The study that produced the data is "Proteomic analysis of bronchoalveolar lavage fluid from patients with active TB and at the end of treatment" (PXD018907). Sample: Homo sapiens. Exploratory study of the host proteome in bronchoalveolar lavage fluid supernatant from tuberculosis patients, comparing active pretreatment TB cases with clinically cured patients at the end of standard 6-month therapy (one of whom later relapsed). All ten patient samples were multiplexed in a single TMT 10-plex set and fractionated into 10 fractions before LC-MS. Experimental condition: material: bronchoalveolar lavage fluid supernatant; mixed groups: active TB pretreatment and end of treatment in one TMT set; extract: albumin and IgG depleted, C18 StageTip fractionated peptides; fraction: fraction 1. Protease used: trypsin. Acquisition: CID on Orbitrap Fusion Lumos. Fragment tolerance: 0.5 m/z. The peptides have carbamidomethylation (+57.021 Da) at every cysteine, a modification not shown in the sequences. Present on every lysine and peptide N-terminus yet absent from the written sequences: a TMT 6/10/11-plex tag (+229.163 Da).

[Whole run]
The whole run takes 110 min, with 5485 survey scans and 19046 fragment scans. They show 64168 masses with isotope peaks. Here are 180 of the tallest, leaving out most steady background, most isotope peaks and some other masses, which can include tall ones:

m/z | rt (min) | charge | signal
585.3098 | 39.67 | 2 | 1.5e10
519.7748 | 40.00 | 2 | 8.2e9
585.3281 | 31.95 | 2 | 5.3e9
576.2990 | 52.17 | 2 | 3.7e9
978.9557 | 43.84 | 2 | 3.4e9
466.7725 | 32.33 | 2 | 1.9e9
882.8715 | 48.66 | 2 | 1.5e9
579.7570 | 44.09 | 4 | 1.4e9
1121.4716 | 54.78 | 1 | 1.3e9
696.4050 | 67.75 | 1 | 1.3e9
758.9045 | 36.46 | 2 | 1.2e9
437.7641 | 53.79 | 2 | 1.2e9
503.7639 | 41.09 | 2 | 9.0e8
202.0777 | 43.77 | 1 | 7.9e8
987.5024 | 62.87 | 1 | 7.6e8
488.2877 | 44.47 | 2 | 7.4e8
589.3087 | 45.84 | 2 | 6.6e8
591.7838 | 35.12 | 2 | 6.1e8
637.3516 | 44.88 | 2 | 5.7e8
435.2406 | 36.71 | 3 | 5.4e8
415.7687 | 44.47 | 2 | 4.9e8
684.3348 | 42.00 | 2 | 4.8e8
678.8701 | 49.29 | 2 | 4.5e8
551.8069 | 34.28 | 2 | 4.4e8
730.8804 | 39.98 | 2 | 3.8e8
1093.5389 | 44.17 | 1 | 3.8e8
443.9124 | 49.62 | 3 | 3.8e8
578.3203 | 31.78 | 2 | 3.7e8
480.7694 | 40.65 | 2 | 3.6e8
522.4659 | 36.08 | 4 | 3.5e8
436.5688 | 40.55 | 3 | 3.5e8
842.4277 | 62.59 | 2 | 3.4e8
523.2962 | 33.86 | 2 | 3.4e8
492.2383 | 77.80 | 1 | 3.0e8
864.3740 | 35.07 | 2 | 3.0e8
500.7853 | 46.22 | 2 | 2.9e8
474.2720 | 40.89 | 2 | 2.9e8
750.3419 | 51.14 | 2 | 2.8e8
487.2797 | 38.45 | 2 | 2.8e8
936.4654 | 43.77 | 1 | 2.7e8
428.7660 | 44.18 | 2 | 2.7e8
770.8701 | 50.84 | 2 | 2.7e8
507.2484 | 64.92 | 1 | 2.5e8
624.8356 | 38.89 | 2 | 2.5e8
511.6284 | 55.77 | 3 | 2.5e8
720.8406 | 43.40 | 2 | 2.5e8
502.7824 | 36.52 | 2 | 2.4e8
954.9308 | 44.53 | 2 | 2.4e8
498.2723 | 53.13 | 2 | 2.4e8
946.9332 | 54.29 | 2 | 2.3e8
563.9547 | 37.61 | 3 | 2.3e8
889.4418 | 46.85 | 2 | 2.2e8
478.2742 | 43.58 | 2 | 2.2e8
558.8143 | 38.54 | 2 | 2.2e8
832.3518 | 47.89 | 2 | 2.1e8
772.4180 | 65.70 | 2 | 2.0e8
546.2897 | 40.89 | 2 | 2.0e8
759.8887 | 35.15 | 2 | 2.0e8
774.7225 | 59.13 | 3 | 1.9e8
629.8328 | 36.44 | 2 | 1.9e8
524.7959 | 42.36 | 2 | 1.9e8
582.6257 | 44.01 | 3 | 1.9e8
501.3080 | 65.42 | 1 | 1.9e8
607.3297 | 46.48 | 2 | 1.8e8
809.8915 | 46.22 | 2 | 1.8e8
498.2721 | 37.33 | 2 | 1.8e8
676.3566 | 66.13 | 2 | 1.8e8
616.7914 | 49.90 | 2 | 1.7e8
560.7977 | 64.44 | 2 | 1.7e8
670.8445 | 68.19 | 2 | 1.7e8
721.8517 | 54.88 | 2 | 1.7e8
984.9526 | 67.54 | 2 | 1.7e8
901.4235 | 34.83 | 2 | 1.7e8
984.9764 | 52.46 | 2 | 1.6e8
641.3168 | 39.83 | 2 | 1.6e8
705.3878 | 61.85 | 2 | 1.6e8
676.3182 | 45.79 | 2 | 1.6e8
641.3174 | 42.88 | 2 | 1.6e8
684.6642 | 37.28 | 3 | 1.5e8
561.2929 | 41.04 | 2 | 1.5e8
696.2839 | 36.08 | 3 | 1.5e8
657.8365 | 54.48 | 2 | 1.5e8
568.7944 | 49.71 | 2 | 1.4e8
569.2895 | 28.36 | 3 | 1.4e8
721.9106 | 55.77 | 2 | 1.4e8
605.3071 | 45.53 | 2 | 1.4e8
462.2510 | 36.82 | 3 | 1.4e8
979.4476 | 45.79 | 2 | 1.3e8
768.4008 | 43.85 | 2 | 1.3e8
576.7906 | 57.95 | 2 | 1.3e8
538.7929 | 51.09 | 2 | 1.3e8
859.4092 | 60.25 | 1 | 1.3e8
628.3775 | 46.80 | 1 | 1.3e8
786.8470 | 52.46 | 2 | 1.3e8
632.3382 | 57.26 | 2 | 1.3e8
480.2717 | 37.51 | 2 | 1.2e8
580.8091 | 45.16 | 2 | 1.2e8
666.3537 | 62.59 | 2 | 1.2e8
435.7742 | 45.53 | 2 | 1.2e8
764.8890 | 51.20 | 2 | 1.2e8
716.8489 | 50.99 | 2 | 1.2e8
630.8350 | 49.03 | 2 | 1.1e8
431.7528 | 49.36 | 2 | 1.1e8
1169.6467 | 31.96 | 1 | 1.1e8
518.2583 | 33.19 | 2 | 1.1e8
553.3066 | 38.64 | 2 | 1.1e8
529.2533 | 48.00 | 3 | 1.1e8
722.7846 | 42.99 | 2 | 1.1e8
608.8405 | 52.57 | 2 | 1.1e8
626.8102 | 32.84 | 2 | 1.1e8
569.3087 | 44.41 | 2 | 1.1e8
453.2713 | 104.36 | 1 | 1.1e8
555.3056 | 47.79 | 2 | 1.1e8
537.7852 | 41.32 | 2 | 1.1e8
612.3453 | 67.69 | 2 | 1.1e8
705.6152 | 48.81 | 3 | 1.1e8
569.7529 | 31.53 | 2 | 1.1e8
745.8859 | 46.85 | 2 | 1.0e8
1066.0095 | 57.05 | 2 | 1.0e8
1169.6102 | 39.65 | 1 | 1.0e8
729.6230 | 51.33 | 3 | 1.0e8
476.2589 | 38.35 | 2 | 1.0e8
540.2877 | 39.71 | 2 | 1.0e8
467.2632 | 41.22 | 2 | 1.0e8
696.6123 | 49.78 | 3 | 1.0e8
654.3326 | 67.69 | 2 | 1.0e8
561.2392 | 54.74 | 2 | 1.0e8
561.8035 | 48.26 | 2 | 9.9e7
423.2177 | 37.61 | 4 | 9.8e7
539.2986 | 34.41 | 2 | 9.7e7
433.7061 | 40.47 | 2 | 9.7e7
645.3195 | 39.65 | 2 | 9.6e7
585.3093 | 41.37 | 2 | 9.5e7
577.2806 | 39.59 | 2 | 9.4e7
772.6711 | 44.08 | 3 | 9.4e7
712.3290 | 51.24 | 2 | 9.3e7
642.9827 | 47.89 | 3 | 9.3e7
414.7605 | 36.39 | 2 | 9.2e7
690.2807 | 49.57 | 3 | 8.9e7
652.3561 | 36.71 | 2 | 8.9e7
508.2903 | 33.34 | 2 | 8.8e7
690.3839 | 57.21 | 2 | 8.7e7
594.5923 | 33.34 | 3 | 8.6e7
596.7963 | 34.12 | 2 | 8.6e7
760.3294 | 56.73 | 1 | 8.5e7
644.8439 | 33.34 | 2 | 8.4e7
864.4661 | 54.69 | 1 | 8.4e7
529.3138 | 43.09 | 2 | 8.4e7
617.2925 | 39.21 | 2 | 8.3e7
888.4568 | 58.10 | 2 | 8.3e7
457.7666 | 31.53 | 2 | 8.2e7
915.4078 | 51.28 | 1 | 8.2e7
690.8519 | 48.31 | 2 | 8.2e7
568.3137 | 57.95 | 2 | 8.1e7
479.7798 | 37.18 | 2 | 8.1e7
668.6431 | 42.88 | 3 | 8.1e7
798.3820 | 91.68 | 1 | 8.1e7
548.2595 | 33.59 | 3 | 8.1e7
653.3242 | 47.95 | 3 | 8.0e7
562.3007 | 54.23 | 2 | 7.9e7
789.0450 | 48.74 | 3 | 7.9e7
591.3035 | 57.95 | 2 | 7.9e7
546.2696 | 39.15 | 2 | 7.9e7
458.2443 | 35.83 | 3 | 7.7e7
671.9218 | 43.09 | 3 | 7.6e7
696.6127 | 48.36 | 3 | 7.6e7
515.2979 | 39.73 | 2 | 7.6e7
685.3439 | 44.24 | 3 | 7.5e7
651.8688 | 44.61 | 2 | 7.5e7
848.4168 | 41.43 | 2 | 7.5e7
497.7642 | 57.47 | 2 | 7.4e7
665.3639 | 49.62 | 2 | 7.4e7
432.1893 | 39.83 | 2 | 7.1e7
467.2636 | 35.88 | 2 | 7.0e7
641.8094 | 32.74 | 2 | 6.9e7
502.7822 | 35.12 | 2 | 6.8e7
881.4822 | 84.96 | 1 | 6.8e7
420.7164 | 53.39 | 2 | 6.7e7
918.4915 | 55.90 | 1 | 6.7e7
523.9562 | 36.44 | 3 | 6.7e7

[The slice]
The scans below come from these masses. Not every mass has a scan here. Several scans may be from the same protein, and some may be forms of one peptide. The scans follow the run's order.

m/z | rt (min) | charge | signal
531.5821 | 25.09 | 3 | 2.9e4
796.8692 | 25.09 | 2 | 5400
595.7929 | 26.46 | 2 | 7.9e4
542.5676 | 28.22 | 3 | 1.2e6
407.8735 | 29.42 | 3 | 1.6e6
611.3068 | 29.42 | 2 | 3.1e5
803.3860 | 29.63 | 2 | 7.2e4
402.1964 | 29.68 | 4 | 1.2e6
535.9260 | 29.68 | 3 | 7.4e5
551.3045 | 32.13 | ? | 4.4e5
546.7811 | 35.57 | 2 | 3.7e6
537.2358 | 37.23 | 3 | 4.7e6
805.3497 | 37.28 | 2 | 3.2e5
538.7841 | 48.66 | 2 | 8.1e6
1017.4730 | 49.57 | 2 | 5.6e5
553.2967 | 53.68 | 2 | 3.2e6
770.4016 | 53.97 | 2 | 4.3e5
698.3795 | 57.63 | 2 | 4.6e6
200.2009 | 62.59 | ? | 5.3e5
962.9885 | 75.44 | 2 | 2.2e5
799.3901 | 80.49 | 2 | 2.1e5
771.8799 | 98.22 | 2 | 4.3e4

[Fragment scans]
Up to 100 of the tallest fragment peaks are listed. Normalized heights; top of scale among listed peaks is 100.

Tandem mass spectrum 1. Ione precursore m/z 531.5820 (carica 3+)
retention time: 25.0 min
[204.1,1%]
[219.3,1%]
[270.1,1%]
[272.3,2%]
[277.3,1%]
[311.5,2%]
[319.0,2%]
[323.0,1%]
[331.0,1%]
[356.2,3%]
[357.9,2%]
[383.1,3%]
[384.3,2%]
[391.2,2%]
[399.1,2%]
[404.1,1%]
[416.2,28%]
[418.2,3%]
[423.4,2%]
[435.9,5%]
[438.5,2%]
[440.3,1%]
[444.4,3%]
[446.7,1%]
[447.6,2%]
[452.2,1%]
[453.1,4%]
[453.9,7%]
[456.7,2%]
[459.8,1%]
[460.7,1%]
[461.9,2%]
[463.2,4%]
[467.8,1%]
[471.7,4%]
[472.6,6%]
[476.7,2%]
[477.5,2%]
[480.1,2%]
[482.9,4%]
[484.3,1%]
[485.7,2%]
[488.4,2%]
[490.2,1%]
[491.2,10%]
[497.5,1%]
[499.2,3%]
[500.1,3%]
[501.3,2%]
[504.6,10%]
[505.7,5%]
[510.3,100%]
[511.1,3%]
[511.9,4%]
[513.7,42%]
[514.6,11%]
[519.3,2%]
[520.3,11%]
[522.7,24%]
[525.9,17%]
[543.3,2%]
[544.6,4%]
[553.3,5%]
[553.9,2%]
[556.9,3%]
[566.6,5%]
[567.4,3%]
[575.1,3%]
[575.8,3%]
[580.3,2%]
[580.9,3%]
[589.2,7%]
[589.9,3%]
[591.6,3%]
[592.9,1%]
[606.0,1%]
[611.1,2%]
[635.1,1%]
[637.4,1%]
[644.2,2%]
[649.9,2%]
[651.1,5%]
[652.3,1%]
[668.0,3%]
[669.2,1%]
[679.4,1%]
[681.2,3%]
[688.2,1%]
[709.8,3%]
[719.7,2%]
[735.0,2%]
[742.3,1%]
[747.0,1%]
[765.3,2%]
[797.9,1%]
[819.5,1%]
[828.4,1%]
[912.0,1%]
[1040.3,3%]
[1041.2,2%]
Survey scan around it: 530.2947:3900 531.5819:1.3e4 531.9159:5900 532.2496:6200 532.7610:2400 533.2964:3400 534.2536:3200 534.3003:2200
ID: YEENM[+15.9949]QHPGSR - 99%
Fragment assignments: y4 (416.2), y8(2+) (471.7), parent-H2O(3+) (525.9), y5 (553.3), b6 (1040.3), b6 isotope (1041.2)

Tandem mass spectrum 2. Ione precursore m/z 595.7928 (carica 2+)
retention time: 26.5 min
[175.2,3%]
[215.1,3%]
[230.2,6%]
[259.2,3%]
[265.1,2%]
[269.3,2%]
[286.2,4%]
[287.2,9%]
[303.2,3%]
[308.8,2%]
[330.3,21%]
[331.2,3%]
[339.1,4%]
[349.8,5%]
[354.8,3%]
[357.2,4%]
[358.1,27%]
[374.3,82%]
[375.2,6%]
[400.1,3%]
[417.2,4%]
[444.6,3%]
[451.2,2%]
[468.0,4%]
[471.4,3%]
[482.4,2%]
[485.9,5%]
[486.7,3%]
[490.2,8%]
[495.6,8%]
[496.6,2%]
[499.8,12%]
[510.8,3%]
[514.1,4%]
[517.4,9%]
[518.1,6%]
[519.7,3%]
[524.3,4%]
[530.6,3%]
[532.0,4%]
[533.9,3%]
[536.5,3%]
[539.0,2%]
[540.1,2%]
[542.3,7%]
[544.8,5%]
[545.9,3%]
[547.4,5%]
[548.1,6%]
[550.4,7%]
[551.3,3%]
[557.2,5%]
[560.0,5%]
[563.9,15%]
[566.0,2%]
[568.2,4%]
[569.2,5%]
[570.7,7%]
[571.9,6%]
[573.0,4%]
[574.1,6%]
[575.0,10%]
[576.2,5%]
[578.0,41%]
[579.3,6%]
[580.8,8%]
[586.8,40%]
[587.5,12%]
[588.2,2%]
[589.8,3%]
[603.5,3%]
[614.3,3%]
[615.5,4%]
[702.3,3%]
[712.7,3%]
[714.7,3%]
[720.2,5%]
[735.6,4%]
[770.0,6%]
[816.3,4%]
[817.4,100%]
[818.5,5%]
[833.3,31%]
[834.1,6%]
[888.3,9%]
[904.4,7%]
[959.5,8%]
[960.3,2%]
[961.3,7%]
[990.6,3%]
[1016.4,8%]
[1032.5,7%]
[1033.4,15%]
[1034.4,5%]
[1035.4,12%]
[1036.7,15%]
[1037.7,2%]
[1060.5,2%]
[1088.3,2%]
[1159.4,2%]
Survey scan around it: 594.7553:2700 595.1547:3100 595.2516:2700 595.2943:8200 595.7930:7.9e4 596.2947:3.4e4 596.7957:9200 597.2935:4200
ID: GAPCSDAAGR - 99%
Fragment assignments: y1 (175.2), y2-NH3 (215.1), a1 (259.2), b1 (287.2), y3 (303.2), a2 (330.3), b2 (358.1), y4 (374.3), y4 isotope (375.2), parent-H2O(2+) (586.8), b5 (702.3), b6 (817.4), b6 isotope (818.5), y8 (833.3), y8 isotope (834.1), b7 (888.3), y9 (904.4), b8 (959.5), b8 isotope (960.3), b9 (1016.4)

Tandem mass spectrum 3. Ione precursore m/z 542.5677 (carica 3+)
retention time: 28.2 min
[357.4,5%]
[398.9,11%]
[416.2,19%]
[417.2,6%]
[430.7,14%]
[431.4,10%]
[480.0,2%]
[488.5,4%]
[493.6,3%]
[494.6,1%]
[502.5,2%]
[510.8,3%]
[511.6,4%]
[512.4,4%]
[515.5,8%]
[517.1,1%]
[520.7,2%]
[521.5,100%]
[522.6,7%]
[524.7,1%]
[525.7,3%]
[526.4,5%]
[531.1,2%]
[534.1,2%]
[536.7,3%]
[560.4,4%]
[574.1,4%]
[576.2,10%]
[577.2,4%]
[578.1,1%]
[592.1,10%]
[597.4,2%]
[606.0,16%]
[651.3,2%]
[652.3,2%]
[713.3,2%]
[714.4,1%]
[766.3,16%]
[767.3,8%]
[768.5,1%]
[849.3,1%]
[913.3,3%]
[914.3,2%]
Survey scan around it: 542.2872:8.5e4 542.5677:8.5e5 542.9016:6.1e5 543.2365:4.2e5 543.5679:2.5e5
ID: YEEDM[+15.9949]HCPGSR - 99%
Fragment assignments: y6(2+) (357.4), y4 (416.2), y4 isotope (417.2), y7(2+) (430.7), b6(2+) (525.7), y5 (576.2), y5 isotope (577.2), b7(2+) (606.0), b3 (651.3), y6 (713.3), y6 isotope (714.4), b4 (766.3), b4 isotope (767.3), b5 (913.3)

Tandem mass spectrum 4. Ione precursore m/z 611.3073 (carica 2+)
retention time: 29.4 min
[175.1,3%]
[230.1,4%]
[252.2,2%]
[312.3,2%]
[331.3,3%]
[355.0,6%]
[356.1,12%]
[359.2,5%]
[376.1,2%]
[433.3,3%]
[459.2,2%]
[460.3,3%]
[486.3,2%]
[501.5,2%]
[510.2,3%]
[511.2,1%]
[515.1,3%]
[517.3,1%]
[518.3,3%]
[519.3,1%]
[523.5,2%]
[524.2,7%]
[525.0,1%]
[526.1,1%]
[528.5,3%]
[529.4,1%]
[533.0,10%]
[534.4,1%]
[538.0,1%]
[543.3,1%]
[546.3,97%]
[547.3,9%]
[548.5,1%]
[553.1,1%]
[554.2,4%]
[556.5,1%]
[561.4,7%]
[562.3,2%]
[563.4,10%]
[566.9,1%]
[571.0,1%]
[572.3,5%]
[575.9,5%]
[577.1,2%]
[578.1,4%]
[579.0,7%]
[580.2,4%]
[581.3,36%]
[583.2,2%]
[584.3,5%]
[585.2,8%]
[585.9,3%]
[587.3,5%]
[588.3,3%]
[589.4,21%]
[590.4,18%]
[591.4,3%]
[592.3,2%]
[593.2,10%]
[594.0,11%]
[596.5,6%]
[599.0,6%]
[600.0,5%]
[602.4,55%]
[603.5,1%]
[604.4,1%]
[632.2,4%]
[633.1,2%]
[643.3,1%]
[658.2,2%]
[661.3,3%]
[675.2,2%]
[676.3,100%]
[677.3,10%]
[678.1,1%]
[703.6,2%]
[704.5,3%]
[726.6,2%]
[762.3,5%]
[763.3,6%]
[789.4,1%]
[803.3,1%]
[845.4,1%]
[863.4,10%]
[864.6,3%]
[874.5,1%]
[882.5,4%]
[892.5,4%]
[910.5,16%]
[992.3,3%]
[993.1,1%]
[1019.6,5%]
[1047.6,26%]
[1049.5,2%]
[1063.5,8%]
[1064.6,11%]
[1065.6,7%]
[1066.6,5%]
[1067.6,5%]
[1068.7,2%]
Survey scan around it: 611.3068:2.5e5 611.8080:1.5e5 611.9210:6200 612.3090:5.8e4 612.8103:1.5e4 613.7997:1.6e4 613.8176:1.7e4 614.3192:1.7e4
ID: ETTDSFHR - 99%
Fragment assignments: y1 (175.1), y2 (312.3), b1 (359.2), b2 (460.3), y4 (546.3), y4 isotope (547.3), b3 (561.4), b3 isotope (562.3), parent-H2O(2+) (602.4), y5 (661.3), b4 (676.3), b4 isotope (677.3), y6 (762.3), b5 (763.3), y7 (863.4), y7 isotope (864.6), b6-H2O (892.5), b6 (910.5), b7 (1047.6)

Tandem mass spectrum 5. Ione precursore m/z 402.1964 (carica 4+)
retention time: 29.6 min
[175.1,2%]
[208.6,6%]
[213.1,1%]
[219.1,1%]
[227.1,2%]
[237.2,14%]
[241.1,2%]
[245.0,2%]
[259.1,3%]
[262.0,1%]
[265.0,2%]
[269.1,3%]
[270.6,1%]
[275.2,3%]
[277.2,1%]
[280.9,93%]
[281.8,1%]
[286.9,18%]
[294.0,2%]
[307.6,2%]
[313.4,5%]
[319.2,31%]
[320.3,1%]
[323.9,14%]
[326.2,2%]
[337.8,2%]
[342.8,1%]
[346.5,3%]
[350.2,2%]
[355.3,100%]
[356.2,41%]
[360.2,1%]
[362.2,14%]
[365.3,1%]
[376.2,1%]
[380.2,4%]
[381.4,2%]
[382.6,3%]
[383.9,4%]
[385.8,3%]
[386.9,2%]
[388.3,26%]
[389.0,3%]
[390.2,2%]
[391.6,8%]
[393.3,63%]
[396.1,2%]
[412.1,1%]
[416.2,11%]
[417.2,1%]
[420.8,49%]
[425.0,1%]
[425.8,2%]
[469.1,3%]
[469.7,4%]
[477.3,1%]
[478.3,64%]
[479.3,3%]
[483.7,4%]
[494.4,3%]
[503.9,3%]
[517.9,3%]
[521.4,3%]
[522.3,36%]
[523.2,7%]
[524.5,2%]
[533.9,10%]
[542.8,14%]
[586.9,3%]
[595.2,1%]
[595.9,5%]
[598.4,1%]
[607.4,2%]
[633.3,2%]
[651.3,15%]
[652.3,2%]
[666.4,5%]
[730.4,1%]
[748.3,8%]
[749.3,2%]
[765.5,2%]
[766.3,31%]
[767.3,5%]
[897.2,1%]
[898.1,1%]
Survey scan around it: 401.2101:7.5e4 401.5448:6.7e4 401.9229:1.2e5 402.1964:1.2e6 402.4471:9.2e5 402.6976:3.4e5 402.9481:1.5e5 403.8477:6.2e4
ID: YEEDMHRPGSR - 99%
Fragment assignments: y4(2+) (208.6), y6(3+) (237.2), y7(3+) (280.9), y5(2+) (286.9), y3 (319.2), y6(2+) (355.3), y9(3+) (362.2), b1 (393.3), y4 (416.2), y4 isotope (417.2), y7(2+) (420.8), y8(2+) (478.3), a2 (494.4), b6(2+) (517.9), b2 (522.3), b2 isotope (523.2), y9-H2O(2+) (533.9), y9(2+) (542.8), b7(2+) (595.9), b3 (651.3), b3 isotope (652.3), b4-H2O (748.3), b4-H2O isotope (749.3), b4 (766.3), b4 isotope (767.3)

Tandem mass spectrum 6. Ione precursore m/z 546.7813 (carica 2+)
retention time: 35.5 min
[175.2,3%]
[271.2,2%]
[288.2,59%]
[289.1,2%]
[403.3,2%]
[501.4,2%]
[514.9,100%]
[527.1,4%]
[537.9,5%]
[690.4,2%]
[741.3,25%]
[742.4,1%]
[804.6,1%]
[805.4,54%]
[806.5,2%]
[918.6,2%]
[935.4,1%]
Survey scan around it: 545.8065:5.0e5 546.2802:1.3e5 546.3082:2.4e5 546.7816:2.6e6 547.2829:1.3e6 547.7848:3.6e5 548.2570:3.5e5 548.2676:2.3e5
ID: M[+15.9949]SPEDIR - 98%
Fragment assignments: y1 (175.2), y2-NH3 (271.2), y2 (288.2), y3 (403.3), parent-H2O(2+) (537.9), b4 (690.4), b5 (805.4), b5 isotope (806.5), b6 (918.6)

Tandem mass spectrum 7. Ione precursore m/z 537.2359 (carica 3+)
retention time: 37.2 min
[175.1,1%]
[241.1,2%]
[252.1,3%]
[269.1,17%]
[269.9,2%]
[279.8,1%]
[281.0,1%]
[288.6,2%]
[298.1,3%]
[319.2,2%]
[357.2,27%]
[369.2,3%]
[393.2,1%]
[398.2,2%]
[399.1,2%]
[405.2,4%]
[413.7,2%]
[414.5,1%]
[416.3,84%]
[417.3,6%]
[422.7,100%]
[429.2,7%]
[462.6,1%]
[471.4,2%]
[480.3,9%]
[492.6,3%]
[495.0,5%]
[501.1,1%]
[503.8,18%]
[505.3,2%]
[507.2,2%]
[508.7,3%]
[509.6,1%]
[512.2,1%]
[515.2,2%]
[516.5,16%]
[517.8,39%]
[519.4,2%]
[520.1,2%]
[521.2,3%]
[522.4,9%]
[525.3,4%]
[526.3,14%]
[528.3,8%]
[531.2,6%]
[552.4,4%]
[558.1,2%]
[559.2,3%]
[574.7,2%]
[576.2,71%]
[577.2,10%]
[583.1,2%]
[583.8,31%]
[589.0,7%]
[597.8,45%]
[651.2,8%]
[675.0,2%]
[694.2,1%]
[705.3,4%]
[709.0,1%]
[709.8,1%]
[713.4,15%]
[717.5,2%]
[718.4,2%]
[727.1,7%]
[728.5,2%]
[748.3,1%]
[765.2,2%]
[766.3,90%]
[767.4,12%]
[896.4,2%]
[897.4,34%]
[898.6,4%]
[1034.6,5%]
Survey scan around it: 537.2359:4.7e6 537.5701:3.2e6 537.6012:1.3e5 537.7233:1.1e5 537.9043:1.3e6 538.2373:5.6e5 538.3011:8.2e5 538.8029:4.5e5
Relative to scan 3, the neutral mass is about 16.00 Da lighter. The peaks in common include scan 3's b3, b4, y4, y5, y6 and y6(2+). Shifted by that mass, divided by the ion's charge: scan 3's b5 to 897.4, b6(2+) to 517.8, b7(2+) to 597.8, y7(2+) to 422.7.
ID: YEEDMHCPGSR - 99%
Fragment assignments: y3 (319.2), y6(2+) (357.2), y4 (416.3), y4 isotope (417.3), y7(2+) (422.7), y8(2+) (480.3), b6(2+) (517.8), b2 (522.4), y5 (576.2), y5 isotope (577.2), b7(2+) (597.8), b3 (651.2), b9(2+) (675.0), y6 (713.4), b4 (766.3), b4 isotope (767.4), b5 (897.4), b6 (1034.6)

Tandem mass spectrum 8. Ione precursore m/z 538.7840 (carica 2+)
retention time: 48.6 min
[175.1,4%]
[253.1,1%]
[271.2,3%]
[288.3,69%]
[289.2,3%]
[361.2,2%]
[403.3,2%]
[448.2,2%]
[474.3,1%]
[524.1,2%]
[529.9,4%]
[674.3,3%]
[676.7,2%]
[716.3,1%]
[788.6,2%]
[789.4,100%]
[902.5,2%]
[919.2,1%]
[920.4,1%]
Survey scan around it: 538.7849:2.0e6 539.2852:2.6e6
Relative to scan 6, this peptide measures about 15.99 Da lighter. Recurring here: scan 6's y1, y2 and y3. Moved by the same mass: scan 6's b4 to 674.3, b5 to 789.4, b6 to 902.5.
ID: MSPEDIR - 98%
Fragment assignments: y1 (175.1), y2-NH3 (271.2), y2 (288.3), b1 (361.2), y3 (403.3), b2 (448.2), parent-H2O(2+) (529.9), b4 (674.3), b5 (789.4), b6 (902.5)

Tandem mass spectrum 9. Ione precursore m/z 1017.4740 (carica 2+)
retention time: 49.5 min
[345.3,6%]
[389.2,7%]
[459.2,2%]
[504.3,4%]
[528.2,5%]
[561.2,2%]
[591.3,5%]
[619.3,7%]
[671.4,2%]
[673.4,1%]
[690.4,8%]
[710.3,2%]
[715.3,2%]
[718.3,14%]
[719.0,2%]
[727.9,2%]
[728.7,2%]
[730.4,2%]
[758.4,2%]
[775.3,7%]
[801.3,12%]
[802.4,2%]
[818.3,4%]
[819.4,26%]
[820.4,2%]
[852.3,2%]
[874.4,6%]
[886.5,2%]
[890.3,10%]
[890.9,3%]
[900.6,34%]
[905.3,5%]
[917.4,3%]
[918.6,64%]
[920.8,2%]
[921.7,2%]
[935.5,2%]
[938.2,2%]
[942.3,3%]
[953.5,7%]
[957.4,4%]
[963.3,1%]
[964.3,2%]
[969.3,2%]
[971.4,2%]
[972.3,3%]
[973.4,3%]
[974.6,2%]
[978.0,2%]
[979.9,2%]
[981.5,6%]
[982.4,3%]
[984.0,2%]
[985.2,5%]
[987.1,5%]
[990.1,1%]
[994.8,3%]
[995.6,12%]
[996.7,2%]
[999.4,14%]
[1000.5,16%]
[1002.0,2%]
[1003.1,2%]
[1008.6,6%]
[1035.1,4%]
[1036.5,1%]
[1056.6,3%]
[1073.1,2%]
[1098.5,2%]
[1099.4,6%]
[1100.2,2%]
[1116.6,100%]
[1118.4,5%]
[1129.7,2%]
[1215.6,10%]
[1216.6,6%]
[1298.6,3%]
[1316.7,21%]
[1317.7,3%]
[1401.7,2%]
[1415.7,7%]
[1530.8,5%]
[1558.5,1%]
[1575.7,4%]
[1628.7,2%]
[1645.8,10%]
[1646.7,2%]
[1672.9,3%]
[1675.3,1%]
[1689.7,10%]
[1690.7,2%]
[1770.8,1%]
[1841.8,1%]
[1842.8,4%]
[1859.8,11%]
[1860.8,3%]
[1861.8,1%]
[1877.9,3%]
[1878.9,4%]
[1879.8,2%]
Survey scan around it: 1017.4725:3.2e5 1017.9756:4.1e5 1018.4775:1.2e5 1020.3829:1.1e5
ID: DNCVTVPNSGQEDVDR - 99%
Fragment assignments: b1 (345.3), y3 (389.2), b2 (459.2), y4 (504.3), a3 (591.3), b3 (619.3), a4 (690.4), b4 (718.3), y7-NH3 or b5-H2O (801.3), b5 (819.4), b5 isotope (820.4), b6-H2O (900.6), b6 (918.6), parent-H2O(2+) (1008.6), y10 (1116.6), y11 (1215.6), b9 (1216.6), y12-H2O (1298.6), y12 (1316.7), y12 isotope (1317.7), b11 (1401.7), y13 (1415.7), b12 (1530.8), y14 (1575.7), b13 (1645.8), b13 isotope (1646.7), y15 (1689.7), y15 isotope (1690.7), b15-H2O (1841.8), b15-NH3 (1842.8), b15 (1859.8), b15 isotope (1860.8)

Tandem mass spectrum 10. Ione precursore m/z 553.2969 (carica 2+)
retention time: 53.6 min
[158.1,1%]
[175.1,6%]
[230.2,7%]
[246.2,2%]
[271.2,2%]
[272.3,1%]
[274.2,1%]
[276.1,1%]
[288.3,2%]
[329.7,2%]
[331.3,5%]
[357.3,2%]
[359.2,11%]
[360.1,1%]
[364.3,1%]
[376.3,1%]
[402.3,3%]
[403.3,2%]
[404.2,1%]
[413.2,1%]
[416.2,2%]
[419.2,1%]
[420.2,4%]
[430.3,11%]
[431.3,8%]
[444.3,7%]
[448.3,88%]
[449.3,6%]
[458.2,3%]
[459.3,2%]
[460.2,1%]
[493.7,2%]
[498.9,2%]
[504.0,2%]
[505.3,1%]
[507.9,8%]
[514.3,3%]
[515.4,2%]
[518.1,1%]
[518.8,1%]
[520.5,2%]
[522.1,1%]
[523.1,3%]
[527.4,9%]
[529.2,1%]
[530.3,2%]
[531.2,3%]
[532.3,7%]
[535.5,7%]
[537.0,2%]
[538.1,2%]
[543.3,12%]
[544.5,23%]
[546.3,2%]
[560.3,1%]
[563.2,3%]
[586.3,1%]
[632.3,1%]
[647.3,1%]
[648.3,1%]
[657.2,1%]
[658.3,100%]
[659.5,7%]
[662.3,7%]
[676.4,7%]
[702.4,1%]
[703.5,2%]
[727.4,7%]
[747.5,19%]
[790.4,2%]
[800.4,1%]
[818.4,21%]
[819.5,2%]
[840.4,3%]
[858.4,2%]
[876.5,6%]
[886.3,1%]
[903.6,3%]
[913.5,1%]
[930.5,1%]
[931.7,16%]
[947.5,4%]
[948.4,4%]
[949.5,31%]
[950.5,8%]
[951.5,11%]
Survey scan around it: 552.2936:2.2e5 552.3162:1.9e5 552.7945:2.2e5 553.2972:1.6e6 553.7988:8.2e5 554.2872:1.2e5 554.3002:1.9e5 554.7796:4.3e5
ID: EALDCLR - 99%
Fragment assignments: y1 (175.1), y2-NH3 (271.2), y2 (288.3), a1 (331.3), b1 (359.2), b1 isotope (360.1), a2 (402.3), b2 (430.3), y3 (448.3), y3 isotope (449.3), b3 (543.3), parent-H2O(2+) (544.5), y4 (563.2), b4 (658.3), b4 isotope (659.5), y5 (676.4), y6 (747.5), a5 (790.4), b5 (818.4), b5 isotope (819.5), a6 (903.6), b6 (931.7)

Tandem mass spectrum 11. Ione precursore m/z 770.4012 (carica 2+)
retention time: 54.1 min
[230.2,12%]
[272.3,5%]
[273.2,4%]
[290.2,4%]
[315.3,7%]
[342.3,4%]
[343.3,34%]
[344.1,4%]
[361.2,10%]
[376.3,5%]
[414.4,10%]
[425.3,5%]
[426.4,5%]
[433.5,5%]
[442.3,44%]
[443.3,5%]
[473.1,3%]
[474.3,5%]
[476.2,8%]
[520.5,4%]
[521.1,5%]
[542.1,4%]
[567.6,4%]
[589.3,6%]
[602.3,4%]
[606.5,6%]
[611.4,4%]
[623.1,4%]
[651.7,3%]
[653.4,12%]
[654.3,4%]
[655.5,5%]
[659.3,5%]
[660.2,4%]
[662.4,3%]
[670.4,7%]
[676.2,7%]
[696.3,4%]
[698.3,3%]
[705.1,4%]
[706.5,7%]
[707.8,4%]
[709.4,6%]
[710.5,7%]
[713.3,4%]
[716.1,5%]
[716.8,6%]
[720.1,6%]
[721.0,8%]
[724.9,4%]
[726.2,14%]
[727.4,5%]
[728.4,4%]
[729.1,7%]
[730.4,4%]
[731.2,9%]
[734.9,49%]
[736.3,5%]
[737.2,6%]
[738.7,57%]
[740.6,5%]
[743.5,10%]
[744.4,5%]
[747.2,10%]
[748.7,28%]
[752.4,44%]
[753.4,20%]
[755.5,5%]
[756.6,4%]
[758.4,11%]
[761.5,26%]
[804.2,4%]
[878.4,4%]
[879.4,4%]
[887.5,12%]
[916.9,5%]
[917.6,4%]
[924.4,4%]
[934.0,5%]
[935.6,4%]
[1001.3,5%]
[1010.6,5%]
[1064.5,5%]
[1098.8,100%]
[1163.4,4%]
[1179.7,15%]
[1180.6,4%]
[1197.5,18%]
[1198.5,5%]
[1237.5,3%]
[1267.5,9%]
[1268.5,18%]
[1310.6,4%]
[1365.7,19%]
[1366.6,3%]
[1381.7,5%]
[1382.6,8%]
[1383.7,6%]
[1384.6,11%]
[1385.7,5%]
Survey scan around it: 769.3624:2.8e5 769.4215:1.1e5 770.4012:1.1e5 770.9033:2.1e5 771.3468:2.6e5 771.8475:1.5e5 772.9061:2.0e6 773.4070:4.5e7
ID: LVPNPGQEDADR - 99%
Fragment assignments: y2 (290.2), a1 (315.3), b1 (343.3), y3 (361.2), a2 (414.4), b2 (442.3), b2 isotope (443.3), y4 (476.2), b4 (653.4), b4 isotope (654.3), parent-H2O(2+) (761.5), y8 (887.5), b7-H2O (917.6), b7 (935.6), y9 (1001.3), b8 (1064.5), y10 (1098.8), b9 (1179.7), y11 (1197.5), y11 isotope (1198.5), b11 (1365.7), b11 isotope (1366.6)

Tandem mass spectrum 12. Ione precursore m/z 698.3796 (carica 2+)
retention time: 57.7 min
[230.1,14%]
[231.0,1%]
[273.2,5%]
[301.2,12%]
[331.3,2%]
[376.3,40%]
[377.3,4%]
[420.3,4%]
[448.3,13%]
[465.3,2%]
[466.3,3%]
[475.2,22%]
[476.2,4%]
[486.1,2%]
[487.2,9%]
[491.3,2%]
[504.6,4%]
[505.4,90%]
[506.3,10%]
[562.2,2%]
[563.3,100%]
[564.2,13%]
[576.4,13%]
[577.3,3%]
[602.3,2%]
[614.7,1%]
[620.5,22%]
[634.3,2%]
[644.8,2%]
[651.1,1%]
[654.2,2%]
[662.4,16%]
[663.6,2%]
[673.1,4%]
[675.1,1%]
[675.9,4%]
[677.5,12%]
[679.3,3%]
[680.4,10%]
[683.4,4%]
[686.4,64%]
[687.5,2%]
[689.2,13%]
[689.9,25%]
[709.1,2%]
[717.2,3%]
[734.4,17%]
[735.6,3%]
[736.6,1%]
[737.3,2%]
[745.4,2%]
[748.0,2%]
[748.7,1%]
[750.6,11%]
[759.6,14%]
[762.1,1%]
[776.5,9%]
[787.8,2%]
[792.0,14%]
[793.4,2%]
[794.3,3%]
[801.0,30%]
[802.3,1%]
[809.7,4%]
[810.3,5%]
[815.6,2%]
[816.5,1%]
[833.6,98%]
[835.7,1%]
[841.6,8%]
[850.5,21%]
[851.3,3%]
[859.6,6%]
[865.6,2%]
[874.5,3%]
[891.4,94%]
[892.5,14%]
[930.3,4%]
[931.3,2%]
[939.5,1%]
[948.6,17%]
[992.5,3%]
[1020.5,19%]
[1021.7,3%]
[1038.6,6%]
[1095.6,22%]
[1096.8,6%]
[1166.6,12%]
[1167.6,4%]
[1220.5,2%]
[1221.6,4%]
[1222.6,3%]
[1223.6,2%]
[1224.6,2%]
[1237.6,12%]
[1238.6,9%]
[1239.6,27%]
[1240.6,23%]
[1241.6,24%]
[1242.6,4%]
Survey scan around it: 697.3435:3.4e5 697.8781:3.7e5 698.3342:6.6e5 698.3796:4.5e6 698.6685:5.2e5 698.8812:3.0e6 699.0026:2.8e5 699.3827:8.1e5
ID: AFDVNDEK - 99%
Fragment assignments: a1 (273.2), b1 (301.2), y1 (376.3), y1 isotope (377.3), a2 (420.3), b2 (448.3), y6(2+) (475.2), y2-H2O (487.2), y2 (505.4), y2 isotope (506.3), b3 (563.3), b3 isotope (564.2), y3 (620.5), b4 (662.4), y4 (734.4), b5 (776.5), y5 (833.6), b6-NH3 (874.5), b6 (891.4), b6 isotope (892.5), y6 (948.6), a7 (992.5), b7 (1020.5), b7 isotope (1021.7), y7 (1095.6), y7 isotope (1096.8)

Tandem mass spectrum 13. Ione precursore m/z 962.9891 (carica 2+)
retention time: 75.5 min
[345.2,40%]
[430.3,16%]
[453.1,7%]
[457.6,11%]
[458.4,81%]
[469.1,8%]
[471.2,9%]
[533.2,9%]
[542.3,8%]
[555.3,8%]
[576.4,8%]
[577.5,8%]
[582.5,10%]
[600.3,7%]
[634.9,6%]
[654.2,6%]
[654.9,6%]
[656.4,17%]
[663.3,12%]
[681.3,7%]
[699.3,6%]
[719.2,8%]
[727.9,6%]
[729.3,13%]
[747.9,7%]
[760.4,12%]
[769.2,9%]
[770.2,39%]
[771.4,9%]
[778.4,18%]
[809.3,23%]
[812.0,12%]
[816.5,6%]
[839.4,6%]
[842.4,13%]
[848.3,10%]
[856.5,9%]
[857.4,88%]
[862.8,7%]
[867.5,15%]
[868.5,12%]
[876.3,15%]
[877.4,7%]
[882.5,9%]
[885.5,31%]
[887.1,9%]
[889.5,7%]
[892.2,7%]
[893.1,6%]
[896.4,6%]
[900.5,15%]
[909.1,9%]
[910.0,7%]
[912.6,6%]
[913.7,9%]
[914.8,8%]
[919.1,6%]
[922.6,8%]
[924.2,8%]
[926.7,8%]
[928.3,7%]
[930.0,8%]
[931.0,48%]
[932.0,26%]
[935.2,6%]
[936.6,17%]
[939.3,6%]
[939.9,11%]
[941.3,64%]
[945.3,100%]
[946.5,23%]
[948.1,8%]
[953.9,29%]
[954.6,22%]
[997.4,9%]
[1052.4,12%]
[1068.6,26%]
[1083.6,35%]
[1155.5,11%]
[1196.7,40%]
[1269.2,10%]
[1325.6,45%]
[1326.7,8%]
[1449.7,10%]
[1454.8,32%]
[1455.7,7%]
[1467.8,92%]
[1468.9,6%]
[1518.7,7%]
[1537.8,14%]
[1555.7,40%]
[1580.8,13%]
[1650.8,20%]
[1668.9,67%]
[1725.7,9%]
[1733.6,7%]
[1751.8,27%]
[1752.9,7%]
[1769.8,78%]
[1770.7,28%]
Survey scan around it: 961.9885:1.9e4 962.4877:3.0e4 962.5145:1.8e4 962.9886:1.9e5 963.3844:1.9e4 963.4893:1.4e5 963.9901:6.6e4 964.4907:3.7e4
ID: DIPTNSPELEETLTH - 99%
Fragment assignments: b1 (345.2), a2 (430.3), y4-H2O (453.1), b2 (458.4), y4 (471.2), b3 (555.3), y5 (600.3), b4 (656.4), y6 (729.3), b5 (770.2), b6-H2O (839.4), y7 (842.4), b6 (857.4), b7-H2O (936.6), parent-H2O(2+) (953.9), y9 (1068.6), b8 (1083.6), y10 (1155.5), b9 (1196.7), b10 (1325.6), b10 isotope (1326.7), y13-H2O (1449.7), b11 (1454.8), b11 isotope (1455.7), y13 (1467.8), y13 isotope (1468.9), b12-H2O (1537.8), b12 (1555.7), y14 (1580.8), b13-H2O (1650.8), b13 (1668.9), b14-H2O (1751.8), b14 (1769.8), b14 isotope (1770.7)

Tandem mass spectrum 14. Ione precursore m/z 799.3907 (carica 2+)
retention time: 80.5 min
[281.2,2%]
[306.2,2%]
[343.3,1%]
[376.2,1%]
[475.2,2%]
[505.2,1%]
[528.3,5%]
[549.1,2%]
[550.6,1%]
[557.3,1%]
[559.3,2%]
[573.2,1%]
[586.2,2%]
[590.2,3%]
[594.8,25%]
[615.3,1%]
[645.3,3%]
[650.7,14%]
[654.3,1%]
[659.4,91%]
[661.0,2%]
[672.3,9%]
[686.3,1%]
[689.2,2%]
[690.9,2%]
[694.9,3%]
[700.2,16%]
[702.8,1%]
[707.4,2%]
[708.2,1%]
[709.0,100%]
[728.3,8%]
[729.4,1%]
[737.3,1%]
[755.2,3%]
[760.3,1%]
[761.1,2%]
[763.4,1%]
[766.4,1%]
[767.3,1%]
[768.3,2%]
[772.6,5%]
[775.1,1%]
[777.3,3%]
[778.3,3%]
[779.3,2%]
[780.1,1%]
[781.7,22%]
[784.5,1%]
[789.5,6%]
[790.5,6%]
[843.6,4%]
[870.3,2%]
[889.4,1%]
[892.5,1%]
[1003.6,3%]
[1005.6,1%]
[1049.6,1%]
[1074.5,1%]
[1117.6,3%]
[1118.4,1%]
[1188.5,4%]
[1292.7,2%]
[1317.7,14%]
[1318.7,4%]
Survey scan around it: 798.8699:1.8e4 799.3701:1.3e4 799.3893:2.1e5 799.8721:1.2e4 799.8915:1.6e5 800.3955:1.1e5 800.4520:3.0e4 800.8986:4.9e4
ID: LGQSLDCNAEVY - 99%
Fragment assignments: y2 (281.2), b3 (528.3), b5 (728.3), b5 isotope (729.4), y6 (755.2), parent-H2O(2+) (790.5), b6 (843.6), y7 (870.3), b7 (1003.6), b8 (1117.6), b8 isotope (1118.4), b9 (1188.5), b10 (1317.7), b10 isotope (1318.7)

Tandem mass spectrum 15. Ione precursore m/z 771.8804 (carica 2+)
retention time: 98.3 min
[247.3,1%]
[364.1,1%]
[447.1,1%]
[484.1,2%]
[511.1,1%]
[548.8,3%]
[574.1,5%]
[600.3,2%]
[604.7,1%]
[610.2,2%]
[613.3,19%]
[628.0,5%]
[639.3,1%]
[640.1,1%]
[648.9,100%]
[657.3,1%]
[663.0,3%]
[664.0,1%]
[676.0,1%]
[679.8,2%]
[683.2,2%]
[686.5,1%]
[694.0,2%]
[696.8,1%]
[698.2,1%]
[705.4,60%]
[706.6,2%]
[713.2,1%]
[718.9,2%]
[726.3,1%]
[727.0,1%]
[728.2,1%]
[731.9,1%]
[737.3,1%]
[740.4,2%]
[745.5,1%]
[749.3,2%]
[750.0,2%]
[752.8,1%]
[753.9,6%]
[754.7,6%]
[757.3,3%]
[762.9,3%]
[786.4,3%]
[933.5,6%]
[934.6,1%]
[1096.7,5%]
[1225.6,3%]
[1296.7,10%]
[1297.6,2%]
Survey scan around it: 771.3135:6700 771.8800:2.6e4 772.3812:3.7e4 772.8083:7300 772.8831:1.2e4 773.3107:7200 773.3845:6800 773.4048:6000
ID: EQLGEFYEALD - 90%
Fragment assignments: y5 (610.2), b8(2+) (613.3), y6-NH3 (740.4), y6 (757.3), parent-H2O(2+) (762.9), b5 (786.4), b6 (933.5), b6 isotope (934.6), b7 (1096.7), b8 (1225.6), b9 (1296.7), b9 isotope (1297.6)

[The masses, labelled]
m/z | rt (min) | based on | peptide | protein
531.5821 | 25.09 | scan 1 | YEENM[+15.9949]QHPGSR | MUC16
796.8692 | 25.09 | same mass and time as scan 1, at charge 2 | YEENM[+15.9949]QHPGSR | MUC16
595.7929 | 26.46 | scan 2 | GAPCSDAAGR | CTBS
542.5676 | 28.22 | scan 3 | YEEDM[+15.9949]HCPGSR | MUC16
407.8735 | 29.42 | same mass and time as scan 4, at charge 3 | ETTDSFHR | CTBS
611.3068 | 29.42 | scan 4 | ETTDSFHR | CTBS
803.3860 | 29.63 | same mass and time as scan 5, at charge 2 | YEEDMHRPGSR | MUC16
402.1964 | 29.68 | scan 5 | YEEDMHRPGSR | MUC16
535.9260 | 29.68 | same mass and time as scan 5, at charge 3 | YEEDMHRPGSR | MUC16
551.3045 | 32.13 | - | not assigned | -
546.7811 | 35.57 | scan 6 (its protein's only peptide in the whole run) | M[+15.9949]SPEDIR | MSLN (rests on one peptide)
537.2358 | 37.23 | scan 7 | YEEDMHCPGSR | MUC16
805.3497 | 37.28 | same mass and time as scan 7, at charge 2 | YEEDMHCPGSR | MUC16
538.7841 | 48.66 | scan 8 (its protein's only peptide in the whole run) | MSPEDIR | MSLN (rests on one peptide)
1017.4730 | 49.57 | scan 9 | DNCVTVPNSGQEDVDR | COMP
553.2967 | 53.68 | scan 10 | EALDCLR | ORM1
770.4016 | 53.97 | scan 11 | LVPNPGQEDADR | COMP
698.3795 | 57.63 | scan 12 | AFDVNDEK | ORM1
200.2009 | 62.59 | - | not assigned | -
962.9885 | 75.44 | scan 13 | DIPTNSPELEETLTH | KNG1
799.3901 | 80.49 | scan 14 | LGQSLDCNAEVY | KNG1
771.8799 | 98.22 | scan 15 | EQLGEFYEALD | ORM1 (or a close relative)

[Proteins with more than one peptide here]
- Scans 1, 3, 5 and 7: 3 peptides of Mucin-16 (MUC16, Q8WXI7). These scans cover residues 12557-12567, 12712-12722 and 13648-13658 of its 14507 residues.
- Scans 2 and 4: 2 peptides of Di-N-acetylchitobiase (CTBS, Q01459). These scans cover residues 162-169 and 278-287 of its 385 residues.
- Scans 9 and 11: 2 peptides of Cartilage oligomeric matrix protein (COMP, P49747). These scans cover residues 290-305 and 486-497 of its 757 residues.
- Scans 10, 12 and 15: 3 peptides of Alpha-1-acid glycoprotein 1 (ORM1, P02763). These scans cover residues 131-138 and 154-167 of its 201 residues. 1 of the peptides could also come from a close relative.
- Scans 13 and 14: 2 peptides of Kininogen-1 (KNG1, P01042). These scans cover residues 270-284 and 345-356 of its 644 residues.